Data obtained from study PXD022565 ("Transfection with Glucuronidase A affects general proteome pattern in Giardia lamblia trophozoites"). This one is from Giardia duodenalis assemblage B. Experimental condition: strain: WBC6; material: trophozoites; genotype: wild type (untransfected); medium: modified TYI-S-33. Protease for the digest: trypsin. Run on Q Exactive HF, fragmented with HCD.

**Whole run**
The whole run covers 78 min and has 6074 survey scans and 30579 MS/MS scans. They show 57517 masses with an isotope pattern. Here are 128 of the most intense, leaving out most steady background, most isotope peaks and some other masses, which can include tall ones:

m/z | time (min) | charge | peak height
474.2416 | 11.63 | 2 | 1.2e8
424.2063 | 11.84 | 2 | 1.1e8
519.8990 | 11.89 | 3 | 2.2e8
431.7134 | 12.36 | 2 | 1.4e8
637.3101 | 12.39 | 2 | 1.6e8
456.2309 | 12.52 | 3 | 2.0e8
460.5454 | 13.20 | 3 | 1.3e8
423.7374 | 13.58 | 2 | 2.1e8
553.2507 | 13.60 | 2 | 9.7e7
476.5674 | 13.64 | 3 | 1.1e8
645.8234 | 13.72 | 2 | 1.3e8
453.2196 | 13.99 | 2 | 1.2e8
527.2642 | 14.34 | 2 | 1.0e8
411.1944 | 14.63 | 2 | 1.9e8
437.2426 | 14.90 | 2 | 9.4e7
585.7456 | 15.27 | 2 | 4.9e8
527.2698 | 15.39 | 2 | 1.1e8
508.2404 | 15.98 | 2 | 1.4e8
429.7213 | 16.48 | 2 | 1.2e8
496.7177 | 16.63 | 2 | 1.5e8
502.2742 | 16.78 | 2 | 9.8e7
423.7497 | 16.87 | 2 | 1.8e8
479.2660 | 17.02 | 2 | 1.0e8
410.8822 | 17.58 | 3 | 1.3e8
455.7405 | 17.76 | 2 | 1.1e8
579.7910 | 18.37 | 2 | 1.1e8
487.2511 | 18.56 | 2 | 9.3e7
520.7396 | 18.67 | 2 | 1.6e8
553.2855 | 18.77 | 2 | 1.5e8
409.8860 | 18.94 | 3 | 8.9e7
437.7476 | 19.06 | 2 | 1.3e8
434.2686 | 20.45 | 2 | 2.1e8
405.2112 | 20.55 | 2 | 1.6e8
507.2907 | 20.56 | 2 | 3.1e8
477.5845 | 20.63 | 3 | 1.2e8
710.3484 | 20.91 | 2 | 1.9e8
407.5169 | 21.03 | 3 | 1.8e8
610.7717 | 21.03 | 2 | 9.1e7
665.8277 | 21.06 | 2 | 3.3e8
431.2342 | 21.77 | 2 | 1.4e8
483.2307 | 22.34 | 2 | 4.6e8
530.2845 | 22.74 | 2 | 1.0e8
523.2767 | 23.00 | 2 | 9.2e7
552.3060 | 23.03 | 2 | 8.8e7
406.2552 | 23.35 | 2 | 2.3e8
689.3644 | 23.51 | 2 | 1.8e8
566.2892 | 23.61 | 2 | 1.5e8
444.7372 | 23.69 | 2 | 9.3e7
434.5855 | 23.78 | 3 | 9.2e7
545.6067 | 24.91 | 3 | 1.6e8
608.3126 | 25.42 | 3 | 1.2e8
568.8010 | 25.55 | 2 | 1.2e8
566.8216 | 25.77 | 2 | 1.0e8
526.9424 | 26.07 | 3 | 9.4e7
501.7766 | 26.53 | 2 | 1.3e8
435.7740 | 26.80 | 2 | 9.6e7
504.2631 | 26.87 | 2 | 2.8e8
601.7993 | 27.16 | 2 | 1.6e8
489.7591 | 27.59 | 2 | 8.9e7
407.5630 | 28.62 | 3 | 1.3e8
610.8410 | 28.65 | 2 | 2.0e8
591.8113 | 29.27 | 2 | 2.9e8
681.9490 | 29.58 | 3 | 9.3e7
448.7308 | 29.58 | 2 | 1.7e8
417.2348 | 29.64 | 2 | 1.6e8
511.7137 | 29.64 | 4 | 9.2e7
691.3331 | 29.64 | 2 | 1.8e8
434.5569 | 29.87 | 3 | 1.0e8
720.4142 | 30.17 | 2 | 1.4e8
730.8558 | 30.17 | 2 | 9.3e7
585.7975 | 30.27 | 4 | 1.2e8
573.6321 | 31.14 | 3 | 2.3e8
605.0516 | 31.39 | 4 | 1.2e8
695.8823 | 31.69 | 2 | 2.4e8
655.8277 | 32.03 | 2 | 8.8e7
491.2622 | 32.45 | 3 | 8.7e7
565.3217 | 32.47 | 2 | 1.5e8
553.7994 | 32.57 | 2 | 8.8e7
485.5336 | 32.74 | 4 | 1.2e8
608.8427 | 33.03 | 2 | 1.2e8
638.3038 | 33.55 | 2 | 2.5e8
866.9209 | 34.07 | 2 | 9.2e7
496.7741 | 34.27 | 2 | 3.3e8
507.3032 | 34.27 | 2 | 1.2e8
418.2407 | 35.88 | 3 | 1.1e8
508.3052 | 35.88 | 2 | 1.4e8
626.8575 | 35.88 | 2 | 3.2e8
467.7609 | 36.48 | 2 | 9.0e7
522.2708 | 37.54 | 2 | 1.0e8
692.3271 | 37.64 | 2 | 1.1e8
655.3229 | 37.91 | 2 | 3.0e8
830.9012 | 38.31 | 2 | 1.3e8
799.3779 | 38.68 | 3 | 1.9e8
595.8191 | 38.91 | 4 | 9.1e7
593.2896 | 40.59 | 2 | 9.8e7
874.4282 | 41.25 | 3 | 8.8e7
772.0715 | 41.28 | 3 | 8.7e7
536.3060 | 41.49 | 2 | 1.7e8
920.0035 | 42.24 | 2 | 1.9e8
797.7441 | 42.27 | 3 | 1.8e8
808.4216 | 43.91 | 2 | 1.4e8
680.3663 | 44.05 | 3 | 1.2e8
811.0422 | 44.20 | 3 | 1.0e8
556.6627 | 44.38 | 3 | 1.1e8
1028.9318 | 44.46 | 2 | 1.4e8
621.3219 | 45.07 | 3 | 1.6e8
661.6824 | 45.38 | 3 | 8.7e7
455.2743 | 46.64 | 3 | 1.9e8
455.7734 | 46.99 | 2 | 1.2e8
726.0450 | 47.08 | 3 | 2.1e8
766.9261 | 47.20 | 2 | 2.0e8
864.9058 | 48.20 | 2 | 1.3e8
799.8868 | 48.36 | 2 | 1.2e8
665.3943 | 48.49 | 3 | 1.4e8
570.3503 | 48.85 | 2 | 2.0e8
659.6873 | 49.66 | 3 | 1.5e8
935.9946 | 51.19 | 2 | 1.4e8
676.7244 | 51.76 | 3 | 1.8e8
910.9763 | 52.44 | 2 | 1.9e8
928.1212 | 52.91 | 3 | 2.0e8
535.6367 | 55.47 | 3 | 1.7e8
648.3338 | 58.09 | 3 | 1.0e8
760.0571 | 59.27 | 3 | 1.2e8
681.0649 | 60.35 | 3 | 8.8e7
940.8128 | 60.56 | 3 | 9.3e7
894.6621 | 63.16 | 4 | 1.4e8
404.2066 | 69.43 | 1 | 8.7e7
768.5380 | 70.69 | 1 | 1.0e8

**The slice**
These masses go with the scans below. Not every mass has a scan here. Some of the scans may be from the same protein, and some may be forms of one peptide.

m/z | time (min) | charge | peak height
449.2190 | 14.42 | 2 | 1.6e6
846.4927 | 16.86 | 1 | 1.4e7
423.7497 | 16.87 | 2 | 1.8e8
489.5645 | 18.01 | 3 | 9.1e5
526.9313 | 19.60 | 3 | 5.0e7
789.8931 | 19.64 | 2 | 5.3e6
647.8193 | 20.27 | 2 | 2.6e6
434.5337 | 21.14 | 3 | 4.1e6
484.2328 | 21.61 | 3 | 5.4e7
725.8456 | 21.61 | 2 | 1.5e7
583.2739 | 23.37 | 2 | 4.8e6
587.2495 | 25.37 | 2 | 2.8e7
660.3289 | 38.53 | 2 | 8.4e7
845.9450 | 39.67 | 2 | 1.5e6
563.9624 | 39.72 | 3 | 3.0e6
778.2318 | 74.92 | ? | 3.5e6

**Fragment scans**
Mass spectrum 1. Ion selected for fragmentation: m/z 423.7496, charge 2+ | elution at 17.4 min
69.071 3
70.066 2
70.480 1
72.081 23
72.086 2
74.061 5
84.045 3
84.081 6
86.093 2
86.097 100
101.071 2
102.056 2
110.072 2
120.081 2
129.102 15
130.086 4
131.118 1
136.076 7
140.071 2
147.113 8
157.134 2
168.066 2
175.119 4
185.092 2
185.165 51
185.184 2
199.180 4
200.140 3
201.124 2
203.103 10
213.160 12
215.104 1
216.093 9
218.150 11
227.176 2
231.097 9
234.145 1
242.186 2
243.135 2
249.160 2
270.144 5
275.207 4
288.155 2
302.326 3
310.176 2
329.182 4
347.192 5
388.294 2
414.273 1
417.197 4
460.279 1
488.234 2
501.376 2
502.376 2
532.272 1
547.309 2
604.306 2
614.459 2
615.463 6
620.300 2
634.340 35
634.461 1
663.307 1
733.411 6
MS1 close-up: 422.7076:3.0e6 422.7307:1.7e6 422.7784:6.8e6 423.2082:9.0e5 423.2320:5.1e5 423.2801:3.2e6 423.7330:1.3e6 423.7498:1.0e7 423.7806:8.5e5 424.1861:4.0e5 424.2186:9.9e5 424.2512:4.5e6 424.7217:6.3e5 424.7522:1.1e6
Peptide: IVSSIEAK (0.99)
Protein: 14-3-3 protein (QR46_1908, A0A132NVK0)
Ions assigned: 72.081 immonium V | 84.045 immonium E-18 | 84.081 immonium K-17 | 86.097 immonium L/I | 102.056 immonium E | 129.102 y1-18 | 130.086 y1-17 | 147.113 y1 | 185.165 a2 | 200.140 y2-18 | 201.124 y2-17 | 213.160 b2 | 218.150 y2 | 243.135 internal IE | 270.144 internal SSI-18 | 288.155 internal SSI | 329.182 y3-18 | 347.192 y3 | 417.197 internal SSIE | 460.279 y4 | 547.309 y5 | 634.340 y6 | 733.411 y7

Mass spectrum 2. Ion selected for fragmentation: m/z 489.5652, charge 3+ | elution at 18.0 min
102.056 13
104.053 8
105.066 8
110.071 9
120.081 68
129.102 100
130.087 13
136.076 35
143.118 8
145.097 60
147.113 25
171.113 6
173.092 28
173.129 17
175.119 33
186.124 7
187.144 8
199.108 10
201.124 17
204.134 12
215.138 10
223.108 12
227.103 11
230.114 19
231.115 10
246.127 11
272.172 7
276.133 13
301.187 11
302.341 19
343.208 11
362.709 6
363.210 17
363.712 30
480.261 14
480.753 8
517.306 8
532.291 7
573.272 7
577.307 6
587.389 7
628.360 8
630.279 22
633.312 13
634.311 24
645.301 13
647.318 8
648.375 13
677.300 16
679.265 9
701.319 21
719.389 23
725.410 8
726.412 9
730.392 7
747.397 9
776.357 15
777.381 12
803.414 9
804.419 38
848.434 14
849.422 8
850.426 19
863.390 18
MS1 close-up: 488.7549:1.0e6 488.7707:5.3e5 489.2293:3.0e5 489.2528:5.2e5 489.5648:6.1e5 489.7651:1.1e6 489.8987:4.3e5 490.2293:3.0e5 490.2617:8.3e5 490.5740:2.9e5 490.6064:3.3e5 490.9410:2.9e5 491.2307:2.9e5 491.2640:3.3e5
Peptide: ISGM[Oxidation]EGELSDKER (0.90)
Protein: 14-3-3 protein (QR46_1908, A0A132NVK0)
Ions assigned: 102.056 immonium E | 104.053 immonium M | 173.129 a2 | 175.119 y1 | 201.124 b2 | 634.311 y5 | 645.301 y12-64^2 | 677.300 y12^2 | 747.397 y6

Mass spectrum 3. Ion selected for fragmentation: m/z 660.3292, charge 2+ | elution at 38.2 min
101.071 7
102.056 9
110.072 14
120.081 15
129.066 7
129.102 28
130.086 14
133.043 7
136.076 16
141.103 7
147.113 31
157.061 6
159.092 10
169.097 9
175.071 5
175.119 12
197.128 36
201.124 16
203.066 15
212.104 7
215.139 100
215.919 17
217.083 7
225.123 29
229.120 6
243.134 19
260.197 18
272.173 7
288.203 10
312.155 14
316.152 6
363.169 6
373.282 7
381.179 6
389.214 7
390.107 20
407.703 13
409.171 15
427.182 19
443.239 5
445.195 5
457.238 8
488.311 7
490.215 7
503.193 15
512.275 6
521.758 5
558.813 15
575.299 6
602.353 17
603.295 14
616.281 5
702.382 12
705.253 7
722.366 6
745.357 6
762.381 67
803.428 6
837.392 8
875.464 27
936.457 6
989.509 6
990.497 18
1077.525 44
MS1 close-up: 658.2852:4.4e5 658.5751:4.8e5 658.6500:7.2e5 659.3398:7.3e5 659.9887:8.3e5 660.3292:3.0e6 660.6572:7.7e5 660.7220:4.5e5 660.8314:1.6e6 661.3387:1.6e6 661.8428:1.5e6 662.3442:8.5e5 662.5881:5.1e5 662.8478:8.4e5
Peptide: ELSDIC[Carbamidomethyl]NDILK (0.99)
Protein: 14-3-3 protein (QR46_1908, A0A132NVK0)
Ions assigned: 102.056 a1 | 129.102 y1-18 | 130.086 y1-17 | 133.043 immonium C(cam) | 147.113 y1 | 175.071 internal SD-28 | 201.124 internal LS | 203.066 internal SD | 215.139 a2 | 225.123 b2-18 | 229.120 internal DI | 243.134 b2 | 260.197 y2 | 312.155 b3-18 | 316.152 internal LSD | 373.282 y3 | 390.107 internal C[Carbamidomethyl]ND | 427.182 b4-18 | 445.195 b4 | 488.311 y4 | 503.193 internal DIC[Carbamidomethyl]N | 602.353 y5 | 745.357 y6-17 | 762.381 y6 | 875.464 y7 | 990.497 y8 | 1077.525 y9

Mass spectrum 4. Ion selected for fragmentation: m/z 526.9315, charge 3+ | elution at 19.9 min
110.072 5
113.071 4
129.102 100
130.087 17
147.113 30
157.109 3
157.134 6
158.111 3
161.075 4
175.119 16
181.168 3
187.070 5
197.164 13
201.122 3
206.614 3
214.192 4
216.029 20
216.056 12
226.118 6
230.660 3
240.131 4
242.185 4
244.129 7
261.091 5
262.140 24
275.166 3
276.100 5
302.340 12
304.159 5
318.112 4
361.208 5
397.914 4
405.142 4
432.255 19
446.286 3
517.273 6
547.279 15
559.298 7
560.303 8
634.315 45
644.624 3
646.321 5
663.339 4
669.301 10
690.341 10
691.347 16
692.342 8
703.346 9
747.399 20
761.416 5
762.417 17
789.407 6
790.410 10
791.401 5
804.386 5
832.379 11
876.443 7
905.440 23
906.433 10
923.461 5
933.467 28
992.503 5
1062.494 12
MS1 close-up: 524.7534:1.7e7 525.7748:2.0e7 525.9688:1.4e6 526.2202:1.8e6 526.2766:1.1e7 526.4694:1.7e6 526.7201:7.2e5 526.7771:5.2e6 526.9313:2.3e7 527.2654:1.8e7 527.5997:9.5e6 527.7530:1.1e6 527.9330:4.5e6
Relative to scan 2, this peptide measures about 112.10 Da heavier. Recurring here: scan 2's y1, y5 and y6.
Peptide: KISGMEGELSDKER (0.99)
Protein: 14-3-3 protein (QR46_1908, A0A132NVK0)
Ions assigned: 157.109 y1-18 | 175.119 y1 | 214.192 a2 | 242.185 b2 | 276.100 internal SGM | 304.159 y2 | 318.112 internal GME | 405.142 internal SGME | 432.255 y3 | 517.273 b5 | 547.279 y4 | 634.315 y5 | 646.321 b6 | 669.301 y12^2 | 703.346 b7 | 747.399 y6 | 804.386 a8 | 832.379 b8 | 876.443 y7 | 933.467 y8 | 1062.494 y9
Likely also present: RITGMMVDK (2+), giving 147.113 y1 | 262.140 y2 | 361.208 y3 | 559.298 b5 | 690.341 b6 | 789.407 b7

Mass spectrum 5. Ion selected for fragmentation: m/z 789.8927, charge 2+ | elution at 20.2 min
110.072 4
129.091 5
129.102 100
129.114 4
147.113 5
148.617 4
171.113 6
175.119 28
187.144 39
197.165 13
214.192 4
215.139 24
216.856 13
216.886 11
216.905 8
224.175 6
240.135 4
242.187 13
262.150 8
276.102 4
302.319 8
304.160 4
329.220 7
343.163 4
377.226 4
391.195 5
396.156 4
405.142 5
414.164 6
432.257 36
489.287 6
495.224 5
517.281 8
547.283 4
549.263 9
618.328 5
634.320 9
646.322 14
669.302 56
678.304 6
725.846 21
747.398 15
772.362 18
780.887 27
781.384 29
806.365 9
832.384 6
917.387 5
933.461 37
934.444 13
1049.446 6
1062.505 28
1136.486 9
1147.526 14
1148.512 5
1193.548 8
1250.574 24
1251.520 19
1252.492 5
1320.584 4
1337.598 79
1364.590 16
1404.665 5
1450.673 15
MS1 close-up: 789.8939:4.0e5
The same neutral mass as scan 4, at another charge and at about the same time. The peaks in common include that scan's y2, y3, y4, y5, y6, y8, y9 and y12^2.
Peptide: KISGMEGELSDKER (0.99)
Protein: 14-3-3 protein (QR46_1908, A0A132NVK0)
Ions assigned: 129.114 immonium R | 175.119 y1 | 214.192 a2 | 224.175 b2-18 | 242.187 b2 | 276.102 internal SGM | 304.160 y2 | 329.220 b3 | 405.142 internal SGME | 432.257 y3 | 489.287 a5 | 517.281 b5 | 547.283 y4 | 618.328 a6 | 634.320 y5 | 646.322 b6 | 669.302 y12^2 | 725.846 y13^2 | 747.398 y6 | 780.887 prec-18^2 | 781.384 prec-17^2 | 832.384 b8 | 933.461 y8 | 1062.505 y9 | 1147.526 b11 | 1193.548 y10 | 1250.574 y11 | 1320.584 y12-17 | 1337.598 y12 | 1404.665 b13 | 1450.673 y13

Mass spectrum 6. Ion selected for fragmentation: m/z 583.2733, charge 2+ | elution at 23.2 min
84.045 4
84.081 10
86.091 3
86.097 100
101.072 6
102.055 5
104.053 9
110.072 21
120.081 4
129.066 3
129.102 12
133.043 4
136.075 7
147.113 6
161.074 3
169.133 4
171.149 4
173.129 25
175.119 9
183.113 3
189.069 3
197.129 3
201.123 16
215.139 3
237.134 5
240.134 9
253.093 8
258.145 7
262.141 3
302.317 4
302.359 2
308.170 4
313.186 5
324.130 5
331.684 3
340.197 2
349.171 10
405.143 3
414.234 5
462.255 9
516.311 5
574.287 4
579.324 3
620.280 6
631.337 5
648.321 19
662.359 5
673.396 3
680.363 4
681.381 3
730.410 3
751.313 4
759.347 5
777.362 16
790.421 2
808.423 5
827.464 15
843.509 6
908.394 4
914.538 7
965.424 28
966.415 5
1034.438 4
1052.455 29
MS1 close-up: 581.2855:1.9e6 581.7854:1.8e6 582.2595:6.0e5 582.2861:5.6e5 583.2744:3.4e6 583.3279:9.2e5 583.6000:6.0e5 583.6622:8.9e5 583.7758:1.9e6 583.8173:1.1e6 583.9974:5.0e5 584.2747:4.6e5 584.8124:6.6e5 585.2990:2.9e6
Peptide: ISGMEGELSDK (0.99)
Protein: 14-3-3 protein (QR46_1908, A0A132NVK0)
Ions assigned: 84.045 immonium E-18 | 84.081 immonium K-17 | 86.097 immonium L/I | 102.055 immonium E | 104.053 immonium M | 129.102 y1-18 | 147.113 y1 | 161.074 internal GM-28 | 173.129 a2 | 183.113 b2-18 | 189.069 internal GM | 201.123 b2 | 240.134 b3-18 | 258.145 b3 | 262.141 y2 | 349.171 y3 | 405.143 internal SGME | 462.255 y4 | 648.321 y6 | 759.347 y7-18 | 777.362 y7 | 908.394 y8 | 965.424 y9 | 1034.438 y10-18 | 1052.455 y10

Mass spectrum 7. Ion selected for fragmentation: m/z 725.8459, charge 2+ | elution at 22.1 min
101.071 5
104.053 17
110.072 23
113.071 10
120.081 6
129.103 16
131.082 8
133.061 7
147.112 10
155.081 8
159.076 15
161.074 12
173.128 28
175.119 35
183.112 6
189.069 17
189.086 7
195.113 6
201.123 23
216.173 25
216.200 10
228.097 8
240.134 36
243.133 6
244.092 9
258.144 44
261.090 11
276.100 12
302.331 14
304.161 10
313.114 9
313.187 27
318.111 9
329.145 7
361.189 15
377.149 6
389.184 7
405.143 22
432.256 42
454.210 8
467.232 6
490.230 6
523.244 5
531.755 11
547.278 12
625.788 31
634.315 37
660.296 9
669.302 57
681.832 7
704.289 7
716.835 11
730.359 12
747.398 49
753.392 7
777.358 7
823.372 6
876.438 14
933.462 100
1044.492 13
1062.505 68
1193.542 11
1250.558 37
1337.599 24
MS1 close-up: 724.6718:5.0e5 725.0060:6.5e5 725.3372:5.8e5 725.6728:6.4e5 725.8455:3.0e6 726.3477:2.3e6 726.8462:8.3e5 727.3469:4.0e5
Against scan 2, this peptide measures about 16.00 Da lighter. Shared peaks include scan 2's b2, y1, y5 and y6. Moved by the same mass, divided by the ion's charge: that scan's y12^2 to 669.302.
Peptide: ISGMEGELSDKER (0.99)
Protein: 14-3-3 protein (QR46_1908, A0A132NVK0)
Ions assigned: 104.053 immonium M | 161.074 internal GM-28 | 173.128 a2 | 175.119 y1 | 183.112 b2-18 | 189.069 internal GM | 201.123 b2 | 240.134 b3-18 | 243.133 internal EL | 258.144 b3 | 261.090 internal ME | 276.100 internal SGM | 304.161 y2 | 318.111 internal GME | 361.189 a4 | 389.184 b4 | 405.143 internal SGME | 432.256 y3 | 467.232 y8^2 | 523.244 y9-17^2 | 531.755 y9^2 | 547.278 y4 | 625.788 y11^2 | 634.315 y5 | 660.296 y12-18^2 | 669.302 y12^2 | 704.289 b7 | 716.835 prec-18^2 | 747.398 y6 | 876.438 y7 | 933.462 y8 | 1044.492 y9-18 | 1062.505 y9 | 1193.542 y10 | 1250.558 y11 | 1337.599 y12

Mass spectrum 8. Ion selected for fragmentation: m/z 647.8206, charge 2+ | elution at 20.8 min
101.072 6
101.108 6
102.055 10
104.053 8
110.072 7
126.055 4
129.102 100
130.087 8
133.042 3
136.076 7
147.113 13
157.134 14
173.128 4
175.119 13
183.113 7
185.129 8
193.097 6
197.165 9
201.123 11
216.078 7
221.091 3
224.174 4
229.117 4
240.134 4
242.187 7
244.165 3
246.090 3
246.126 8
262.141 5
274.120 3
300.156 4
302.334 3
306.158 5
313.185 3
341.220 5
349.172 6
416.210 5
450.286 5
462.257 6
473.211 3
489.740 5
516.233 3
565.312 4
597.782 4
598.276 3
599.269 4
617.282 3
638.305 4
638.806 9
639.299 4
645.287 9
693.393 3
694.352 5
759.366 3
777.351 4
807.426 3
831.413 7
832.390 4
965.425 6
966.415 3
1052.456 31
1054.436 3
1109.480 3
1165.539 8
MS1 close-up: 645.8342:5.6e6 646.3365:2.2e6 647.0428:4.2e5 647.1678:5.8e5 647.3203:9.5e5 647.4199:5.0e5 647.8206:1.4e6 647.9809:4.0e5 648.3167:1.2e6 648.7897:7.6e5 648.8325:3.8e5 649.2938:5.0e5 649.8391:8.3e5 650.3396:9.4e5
Peptide: KISGMEGELSDK isolated at M+1 (0.99)
Protein: 14-3-3 protein (QR46_1908, A0A132NVK0)
Ions assigned: 101.108 a1 | 102.055 immonium E | 104.053 immonium M | 129.102 y1-18 | 130.087 y1-17 | 147.113 y1 | 224.174 b2-18 | 242.187 b2 | 262.141 y2 | 300.156 internal GEL | 349.172 y3 | 462.257 y4 | 638.806 prec-17^2 | 832.390 b8 | 965.425 y9 | 1052.456 y10 | 1165.539 y11

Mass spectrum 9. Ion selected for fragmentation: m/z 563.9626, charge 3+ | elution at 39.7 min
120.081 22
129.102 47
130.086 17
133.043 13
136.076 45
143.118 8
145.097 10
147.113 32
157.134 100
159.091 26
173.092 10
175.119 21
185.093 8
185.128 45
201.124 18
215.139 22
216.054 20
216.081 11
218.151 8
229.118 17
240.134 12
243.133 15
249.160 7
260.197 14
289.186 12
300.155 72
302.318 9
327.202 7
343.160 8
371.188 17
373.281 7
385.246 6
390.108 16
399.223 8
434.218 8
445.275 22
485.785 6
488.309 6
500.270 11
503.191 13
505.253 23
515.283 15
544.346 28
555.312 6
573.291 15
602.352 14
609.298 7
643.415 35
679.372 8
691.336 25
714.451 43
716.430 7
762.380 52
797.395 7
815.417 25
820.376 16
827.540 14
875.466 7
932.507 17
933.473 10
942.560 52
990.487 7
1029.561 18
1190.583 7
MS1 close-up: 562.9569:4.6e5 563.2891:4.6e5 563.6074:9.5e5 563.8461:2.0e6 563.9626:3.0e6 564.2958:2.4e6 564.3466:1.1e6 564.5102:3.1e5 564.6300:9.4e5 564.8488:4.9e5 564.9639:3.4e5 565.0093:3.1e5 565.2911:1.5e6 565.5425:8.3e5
Relative to scan 3, the neutral mass is about 370.22 Da heavier. The peaks in common include scan 3's y1, y2, y3, y4, y5, y6, y7 and y8. Shifted by that mass: scan 3's b4 to 815.417 (b7 here).
Peptide: IEKELSDIC[Carbamidomethyl]NDILK (0.99)
Protein: 14-3-3 protein (QR46_1908, A0A132NVK0)
Ions assigned: 129.102 y1-18 | 130.086 y1-17 | 133.043 immonium C(cam) | 147.113 y1 | 215.139 a2 | 243.133 b2 | 260.197 y2 | 373.281 y3 | 488.309 y4 | 500.270 b4 | 602.352 y5 | 762.380 y6 | 797.395 b7-18 | 815.417 b7 | 875.466 y7 | 990.487 y8
Likely also present: AIDLAVVGVAAK (2+), giving 185.128 b2 | 218.151 y2 | 289.186 y3 | 300.155 b3 | 445.275 y5 | 544.346 y6 | 643.415 y7 | 714.451 y8 | 827.540 y9 | 942.560 y10

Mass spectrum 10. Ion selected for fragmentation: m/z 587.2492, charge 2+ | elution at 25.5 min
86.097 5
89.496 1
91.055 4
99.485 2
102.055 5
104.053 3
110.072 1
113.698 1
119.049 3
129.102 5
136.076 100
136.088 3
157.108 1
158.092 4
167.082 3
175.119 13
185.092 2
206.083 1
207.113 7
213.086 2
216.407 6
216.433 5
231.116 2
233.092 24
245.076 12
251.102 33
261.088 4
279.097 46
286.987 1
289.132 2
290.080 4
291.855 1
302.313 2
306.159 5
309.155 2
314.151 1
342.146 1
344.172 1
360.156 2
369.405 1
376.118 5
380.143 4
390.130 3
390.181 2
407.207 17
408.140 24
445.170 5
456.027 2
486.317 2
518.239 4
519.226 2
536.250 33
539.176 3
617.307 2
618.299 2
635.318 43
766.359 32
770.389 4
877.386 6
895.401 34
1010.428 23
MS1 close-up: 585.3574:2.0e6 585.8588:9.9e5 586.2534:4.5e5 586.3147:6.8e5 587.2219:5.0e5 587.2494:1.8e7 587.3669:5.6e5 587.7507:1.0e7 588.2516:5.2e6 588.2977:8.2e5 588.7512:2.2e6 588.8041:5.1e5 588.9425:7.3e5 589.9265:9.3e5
Peptide: YDEMVETMR (0.99)
Protein: 14-3-3 protein (QR46_1908, A0A132NVK0)
Ions assigned: 102.055 immonium E | 104.053 immonium M | 136.076 immonium Y | 157.108 y1-18 | 158.092 y1-17 | 175.119 y1 | 231.116 internal MV | 245.076 internal DE | 251.102 a2 | 261.088 b2-18 | 279.097 b2 | 289.132 y2-17 | 306.159 y2 | 309.155 y5-18^2 | 342.146 internal EMV-18 | 360.156 internal EMV | 376.118 internal DEM | 380.143 a3 | 390.130 b3-18 | 390.181 y3-17 | 407.207 y3 | 408.140 b3 | 518.239 y4-18 | 519.226 y4-17 | 536.250 y4 | 539.176 b4 | 617.307 y5-18 | 635.318 y5 | 766.359 y6 | 877.386 y7-18 | 895.401 y7 | 1010.428 y8

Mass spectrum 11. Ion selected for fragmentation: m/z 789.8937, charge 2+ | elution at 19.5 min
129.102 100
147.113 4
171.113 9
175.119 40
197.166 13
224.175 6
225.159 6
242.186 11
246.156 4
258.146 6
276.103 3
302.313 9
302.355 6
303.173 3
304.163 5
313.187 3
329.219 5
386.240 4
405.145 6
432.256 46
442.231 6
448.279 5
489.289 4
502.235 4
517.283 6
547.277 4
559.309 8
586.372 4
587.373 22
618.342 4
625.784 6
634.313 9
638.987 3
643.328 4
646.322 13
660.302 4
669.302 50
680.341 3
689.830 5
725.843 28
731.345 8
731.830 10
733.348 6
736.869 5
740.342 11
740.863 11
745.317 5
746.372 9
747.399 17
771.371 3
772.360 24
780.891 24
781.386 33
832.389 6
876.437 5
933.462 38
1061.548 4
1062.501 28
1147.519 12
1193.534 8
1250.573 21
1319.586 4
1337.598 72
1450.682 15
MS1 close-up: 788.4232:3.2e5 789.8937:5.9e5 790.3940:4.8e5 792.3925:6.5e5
The same neutral mass as scan 4, at another charge and at about the same time. The peaks in common include scan 4's y3, y4, y5, y6, y7, y8, y9 and y12^2.
Peptide: KISGMEGELSDKER (0.99)
Protein: 14-3-3 protein (QR46_1908, A0A132NVK0)
Ions assigned: 175.119 y1 | 224.175 b2-18 | 225.159 b2-17 | 242.186 b2 | 258.146 internal KE | 276.103 internal SGM | 304.163 y2 | 329.219 b3 | 386.240 b4 | 405.145 internal SGME | 432.256 y3 | 517.283 b5 | 547.277 y4 | 625.784 y11^2 | 634.313 y5 | 646.322 b6 | 660.302 y12-18^2 | 669.302 y12^2 | 725.843 y13^2 | 747.399 y6 | 780.891 prec-18^2 | 781.386 prec-17^2 | 832.389 b8 | 876.437 y7 | 933.462 y8 | 1062.501 y9 | 1147.519 b11 | 1193.534 y10 | 1250.573 y11 | 1319.586 y12-18 | 1337.598 y12 | 1450.682 y13

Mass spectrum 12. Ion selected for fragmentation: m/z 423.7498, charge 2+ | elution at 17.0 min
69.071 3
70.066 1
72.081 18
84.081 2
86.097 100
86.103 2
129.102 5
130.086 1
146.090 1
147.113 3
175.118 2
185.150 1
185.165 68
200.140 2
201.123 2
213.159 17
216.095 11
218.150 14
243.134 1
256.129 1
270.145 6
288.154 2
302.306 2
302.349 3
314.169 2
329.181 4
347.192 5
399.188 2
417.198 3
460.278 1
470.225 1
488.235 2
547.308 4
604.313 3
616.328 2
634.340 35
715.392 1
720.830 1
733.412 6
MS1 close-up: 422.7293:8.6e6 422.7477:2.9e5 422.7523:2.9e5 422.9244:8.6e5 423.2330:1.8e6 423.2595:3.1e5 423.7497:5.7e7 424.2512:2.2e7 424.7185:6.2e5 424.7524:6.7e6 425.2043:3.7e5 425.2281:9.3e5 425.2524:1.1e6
The same precursor as scan 1 and at about the same time. Shared peaks include scan 1's b2, y1, y2, y3, y4, y5, y6 and y7.
Peptide: IVSSIEAK (0.99)
Protein: 14-3-3 protein (QR46_1908, A0A132NVK0)
Ions assigned: 72.081 immonium V | 84.081 immonium K-17 | 86.097 immonium L/I | 129.102 y1-18 | 130.086 y1-17 | 147.113 y1 | 185.165 a2 | 200.140 y2-18 | 201.123 y2-17 | 213.159 b2 | 218.150 y2 | 243.134 internal IE | 270.145 internal SSI-18 | 288.154 internal SSI | 314.169 internal IEA | 329.181 y3-18 | 347.192 y3 | 417.198 internal SSIE | 460.278 y4 | 547.308 y5 | 616.328 y6-18 | 634.340 y6 | 715.392 y7-18 | 733.412 y7

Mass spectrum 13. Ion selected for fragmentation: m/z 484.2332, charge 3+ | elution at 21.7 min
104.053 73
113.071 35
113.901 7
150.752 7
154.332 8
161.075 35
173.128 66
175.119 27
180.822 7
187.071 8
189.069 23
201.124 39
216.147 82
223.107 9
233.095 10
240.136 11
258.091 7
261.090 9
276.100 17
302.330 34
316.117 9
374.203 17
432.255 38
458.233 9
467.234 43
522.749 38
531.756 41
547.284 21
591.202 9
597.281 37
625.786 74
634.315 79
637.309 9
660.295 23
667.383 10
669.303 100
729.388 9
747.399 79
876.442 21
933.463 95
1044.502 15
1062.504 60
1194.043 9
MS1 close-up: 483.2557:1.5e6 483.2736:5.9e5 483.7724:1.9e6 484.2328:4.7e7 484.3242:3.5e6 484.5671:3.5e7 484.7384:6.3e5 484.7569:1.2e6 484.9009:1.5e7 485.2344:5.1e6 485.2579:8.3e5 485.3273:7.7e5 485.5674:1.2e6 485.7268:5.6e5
The same neutral mass as scan 7, in a different charge state and at about the same time. The peaks in common include that scan's y6, y7, y8, y8^2, y9, y9^2, y11^2 and y12^2.
Peptide: ISGMEGELSDKER (0.99)
Protein: 14-3-3 protein (QR46_1908, A0A132NVK0)
Ions assigned: 104.053 immonium M | 161.075 internal GM-28 | 173.128 a2 | 175.119 y1 | 187.071 internal EG | 189.069 internal GM | 201.124 b2 | 233.095 internal ME-28 | 240.136 b3-18 | 258.091 internal SGM-18 | 261.090 internal ME | 276.100 internal SGM | 374.203 y6^2 | 432.255 y3 | 458.233 y8-18^2 | 467.234 y8^2 | 522.749 y9-18^2 | 531.756 y9^2 | 547.284 y4 | 597.281 y10^2 | 625.786 y11^2 | 634.315 y5 | 660.295 y12-18^2 | 669.303 y12^2 | 729.388 y6-18 | 747.399 y6 | 876.442 y7 | 933.463 y8 | 1044.502 y9-18 | 1062.504 y9

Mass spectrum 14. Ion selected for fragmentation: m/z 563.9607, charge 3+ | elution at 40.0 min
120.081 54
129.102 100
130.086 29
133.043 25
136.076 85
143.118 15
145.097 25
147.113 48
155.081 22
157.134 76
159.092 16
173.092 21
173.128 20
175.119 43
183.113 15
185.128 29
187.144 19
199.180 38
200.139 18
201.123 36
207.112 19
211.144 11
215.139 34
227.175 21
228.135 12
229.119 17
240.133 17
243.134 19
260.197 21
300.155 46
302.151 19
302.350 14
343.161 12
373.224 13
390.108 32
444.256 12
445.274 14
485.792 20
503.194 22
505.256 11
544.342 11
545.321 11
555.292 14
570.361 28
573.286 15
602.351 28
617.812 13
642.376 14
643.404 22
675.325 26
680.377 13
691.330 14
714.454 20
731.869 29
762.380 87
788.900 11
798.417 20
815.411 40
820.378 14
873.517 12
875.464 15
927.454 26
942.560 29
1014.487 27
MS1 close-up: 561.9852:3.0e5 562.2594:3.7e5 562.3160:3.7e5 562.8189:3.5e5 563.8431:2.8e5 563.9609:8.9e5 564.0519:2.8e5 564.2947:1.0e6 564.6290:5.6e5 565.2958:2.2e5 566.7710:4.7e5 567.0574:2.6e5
The same precursor as scan 9 and at about the same time. Shared peaks include scan 9's b2, b7, y1, y2, y5, y6 and y7.
Peptide: IEKELSDIC[Carbamidomethyl]NDILK (0.99)
Protein: 14-3-3 protein (QR46_1908, A0A132NVK0)
Ions assigned: 129.102 y1-18 | 130.086 y1-17 | 133.043 immonium C(cam) | 147.113 y1 | 187.144 y3^2 | 215.139 a2 | 243.134 b2 | 260.197 y2 | 343.161 internal NDI | 390.108 internal C[Carbamidomethyl]ND | 503.194 internal DIC[Carbamidomethyl]N | 602.351 y5 | 762.380 y6 | 788.900 y13^2 | 815.411 b7 | 875.464 y7

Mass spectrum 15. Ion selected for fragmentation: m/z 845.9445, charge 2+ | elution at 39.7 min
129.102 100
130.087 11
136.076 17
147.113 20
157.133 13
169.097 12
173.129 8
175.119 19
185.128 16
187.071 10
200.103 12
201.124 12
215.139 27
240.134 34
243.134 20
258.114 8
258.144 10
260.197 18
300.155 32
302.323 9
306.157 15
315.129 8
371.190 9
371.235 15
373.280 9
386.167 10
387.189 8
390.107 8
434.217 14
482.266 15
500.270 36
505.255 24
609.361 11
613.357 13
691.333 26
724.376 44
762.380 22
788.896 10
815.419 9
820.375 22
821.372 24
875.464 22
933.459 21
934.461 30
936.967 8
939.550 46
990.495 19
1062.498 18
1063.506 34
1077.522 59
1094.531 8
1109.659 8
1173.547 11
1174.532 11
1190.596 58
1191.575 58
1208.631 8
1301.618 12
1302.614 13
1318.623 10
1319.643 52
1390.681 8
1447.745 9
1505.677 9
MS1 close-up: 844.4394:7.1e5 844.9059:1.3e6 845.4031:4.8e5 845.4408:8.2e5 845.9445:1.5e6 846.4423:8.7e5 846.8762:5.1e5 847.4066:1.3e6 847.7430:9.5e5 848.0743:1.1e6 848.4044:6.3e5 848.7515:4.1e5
Peptide: IEKELSDIC[Carbamidomethyl]NDILK isolated at M+1 (0.99)
Protein: 14-3-3 protein (QR46_1908, A0A132NVK0)
Ions assigned: 129.102 y1-18 | 130.087 y1-17 | 147.113 y1 | 215.139 a2 | 243.134 b2 | 260.197 y2 | 373.280 y3 | 387.189 internal EKE | 390.107 internal C[Carbamidomethyl]ND | 500.270 b4 | 613.357 b5 | 724.376 y12^2 | 762.380 y6 | 788.896 y13^2 | 815.419 b7 | 875.464 y7 | 990.495 y8 | 1077.522 y9 | 1302.614 y11-17 | 1319.643 y11 | 1447.745 y12

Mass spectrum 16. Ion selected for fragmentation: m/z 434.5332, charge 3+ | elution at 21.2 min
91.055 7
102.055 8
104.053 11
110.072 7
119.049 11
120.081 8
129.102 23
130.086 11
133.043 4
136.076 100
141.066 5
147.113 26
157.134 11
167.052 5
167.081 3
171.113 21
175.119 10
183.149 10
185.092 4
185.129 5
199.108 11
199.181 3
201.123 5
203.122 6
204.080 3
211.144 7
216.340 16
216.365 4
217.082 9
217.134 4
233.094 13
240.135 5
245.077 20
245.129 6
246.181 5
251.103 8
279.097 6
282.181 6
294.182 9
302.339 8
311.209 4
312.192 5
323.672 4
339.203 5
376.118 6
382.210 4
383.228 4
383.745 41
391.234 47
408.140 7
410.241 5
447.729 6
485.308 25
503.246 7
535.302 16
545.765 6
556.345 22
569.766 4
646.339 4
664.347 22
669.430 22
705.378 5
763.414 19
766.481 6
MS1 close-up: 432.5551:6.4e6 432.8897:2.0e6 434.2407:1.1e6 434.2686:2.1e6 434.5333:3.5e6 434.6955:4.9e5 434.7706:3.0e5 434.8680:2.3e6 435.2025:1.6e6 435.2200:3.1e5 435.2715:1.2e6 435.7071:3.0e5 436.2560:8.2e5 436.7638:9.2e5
Against scan 10, the neutral mass is about 128.09 Da heavier. The peaks in common include that scan's b2 and b3. Shifted by that mass: that scan's y3 to 535.302 (y4 here), y4 to 664.347 (y5 here), y5 to 763.414 (y6 here).
Peptide: YDEMVETMRK (0.99)
Protein: 14-3-3 protein (QR46_1908, A0A132NVK0)
Ions assigned: 102.055 immonium E | 104.053 immonium M | 129.102 y1-18 | 130.086 y1-17 | 136.076 immonium Y | 147.113 y1 | 251.103 a2 | 279.097 b2 | 323.672 y5-18^2 | 376.118 internal DEM | 382.210 y6^2 | 408.140 b3 | 447.729 y7^2 | 503.246 y8-18^2 | 535.302 y4 | 569.766 y9^2 | 646.339 y5-18 | 664.347 y5 | 763.414 y6
Likely also present: TPLAPAAVK (2+), giving 199.108 b2 | 246.181 y2 | 312.192 b3 | 383.228 b4 | 485.308 y5 | 556.345 y6 | 669.430 y7 | 766.481 y8

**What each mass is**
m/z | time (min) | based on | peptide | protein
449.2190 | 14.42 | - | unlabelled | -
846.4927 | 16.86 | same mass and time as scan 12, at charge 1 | IVSSIEAK | 14-3-3 protein (A0A132NVK0)
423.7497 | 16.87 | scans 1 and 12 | IVSSIEAK | 14-3-3 protein (A0A132NVK0)
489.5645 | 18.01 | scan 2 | ISGM[Oxidation]EGELSDKER | 14-3-3 protein (A0A132NVK0)
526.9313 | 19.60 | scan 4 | KISGMEGELSDKER | 14-3-3 protein (A0A132NVK0)
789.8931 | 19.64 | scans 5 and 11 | KISGMEGELSDKER | 14-3-3 protein (A0A132NVK0)
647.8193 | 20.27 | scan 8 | KISGMEGELSDK isolated at M+1 | 14-3-3 protein (A0A132NVK0)
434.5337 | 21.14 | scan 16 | YDEMVETMRK | 14-3-3 protein (A0A132NVK0)
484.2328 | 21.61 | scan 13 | ISGMEGELSDKER | 14-3-3 protein (A0A132NVK0)
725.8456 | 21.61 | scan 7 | ISGMEGELSDKER | 14-3-3 protein (A0A132NVK0)
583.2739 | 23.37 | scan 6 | ISGMEGELSDK | 14-3-3 protein (A0A132NVK0)
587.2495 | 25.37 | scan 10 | YDEMVETMR | 14-3-3 protein (A0A132NVK0)
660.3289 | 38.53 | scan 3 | ELSDIC[Carbamidomethyl]NDILK | 14-3-3 protein (A0A132NVK0)
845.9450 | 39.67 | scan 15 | IEKELSDIC[Carbamidomethyl]NDILK isolated at M+1 | 14-3-3 protein (A0A132NVK0)
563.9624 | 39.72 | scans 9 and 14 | IEKELSDIC[Carbamidomethyl]NDILK | 14-3-3 protein (A0A132NVK0)
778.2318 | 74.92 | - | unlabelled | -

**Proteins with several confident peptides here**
- Scans 1, 2, 3, 4, 5, 6, 7, 8, 9, 10, 11, 12, 13, 14, 15 and 16: 9 peptides of 14-3-3 protein (QR46_1908, A0A132NVK0). These scans cover residues 23-45, 65-72 and 94-107 of its 248 residues.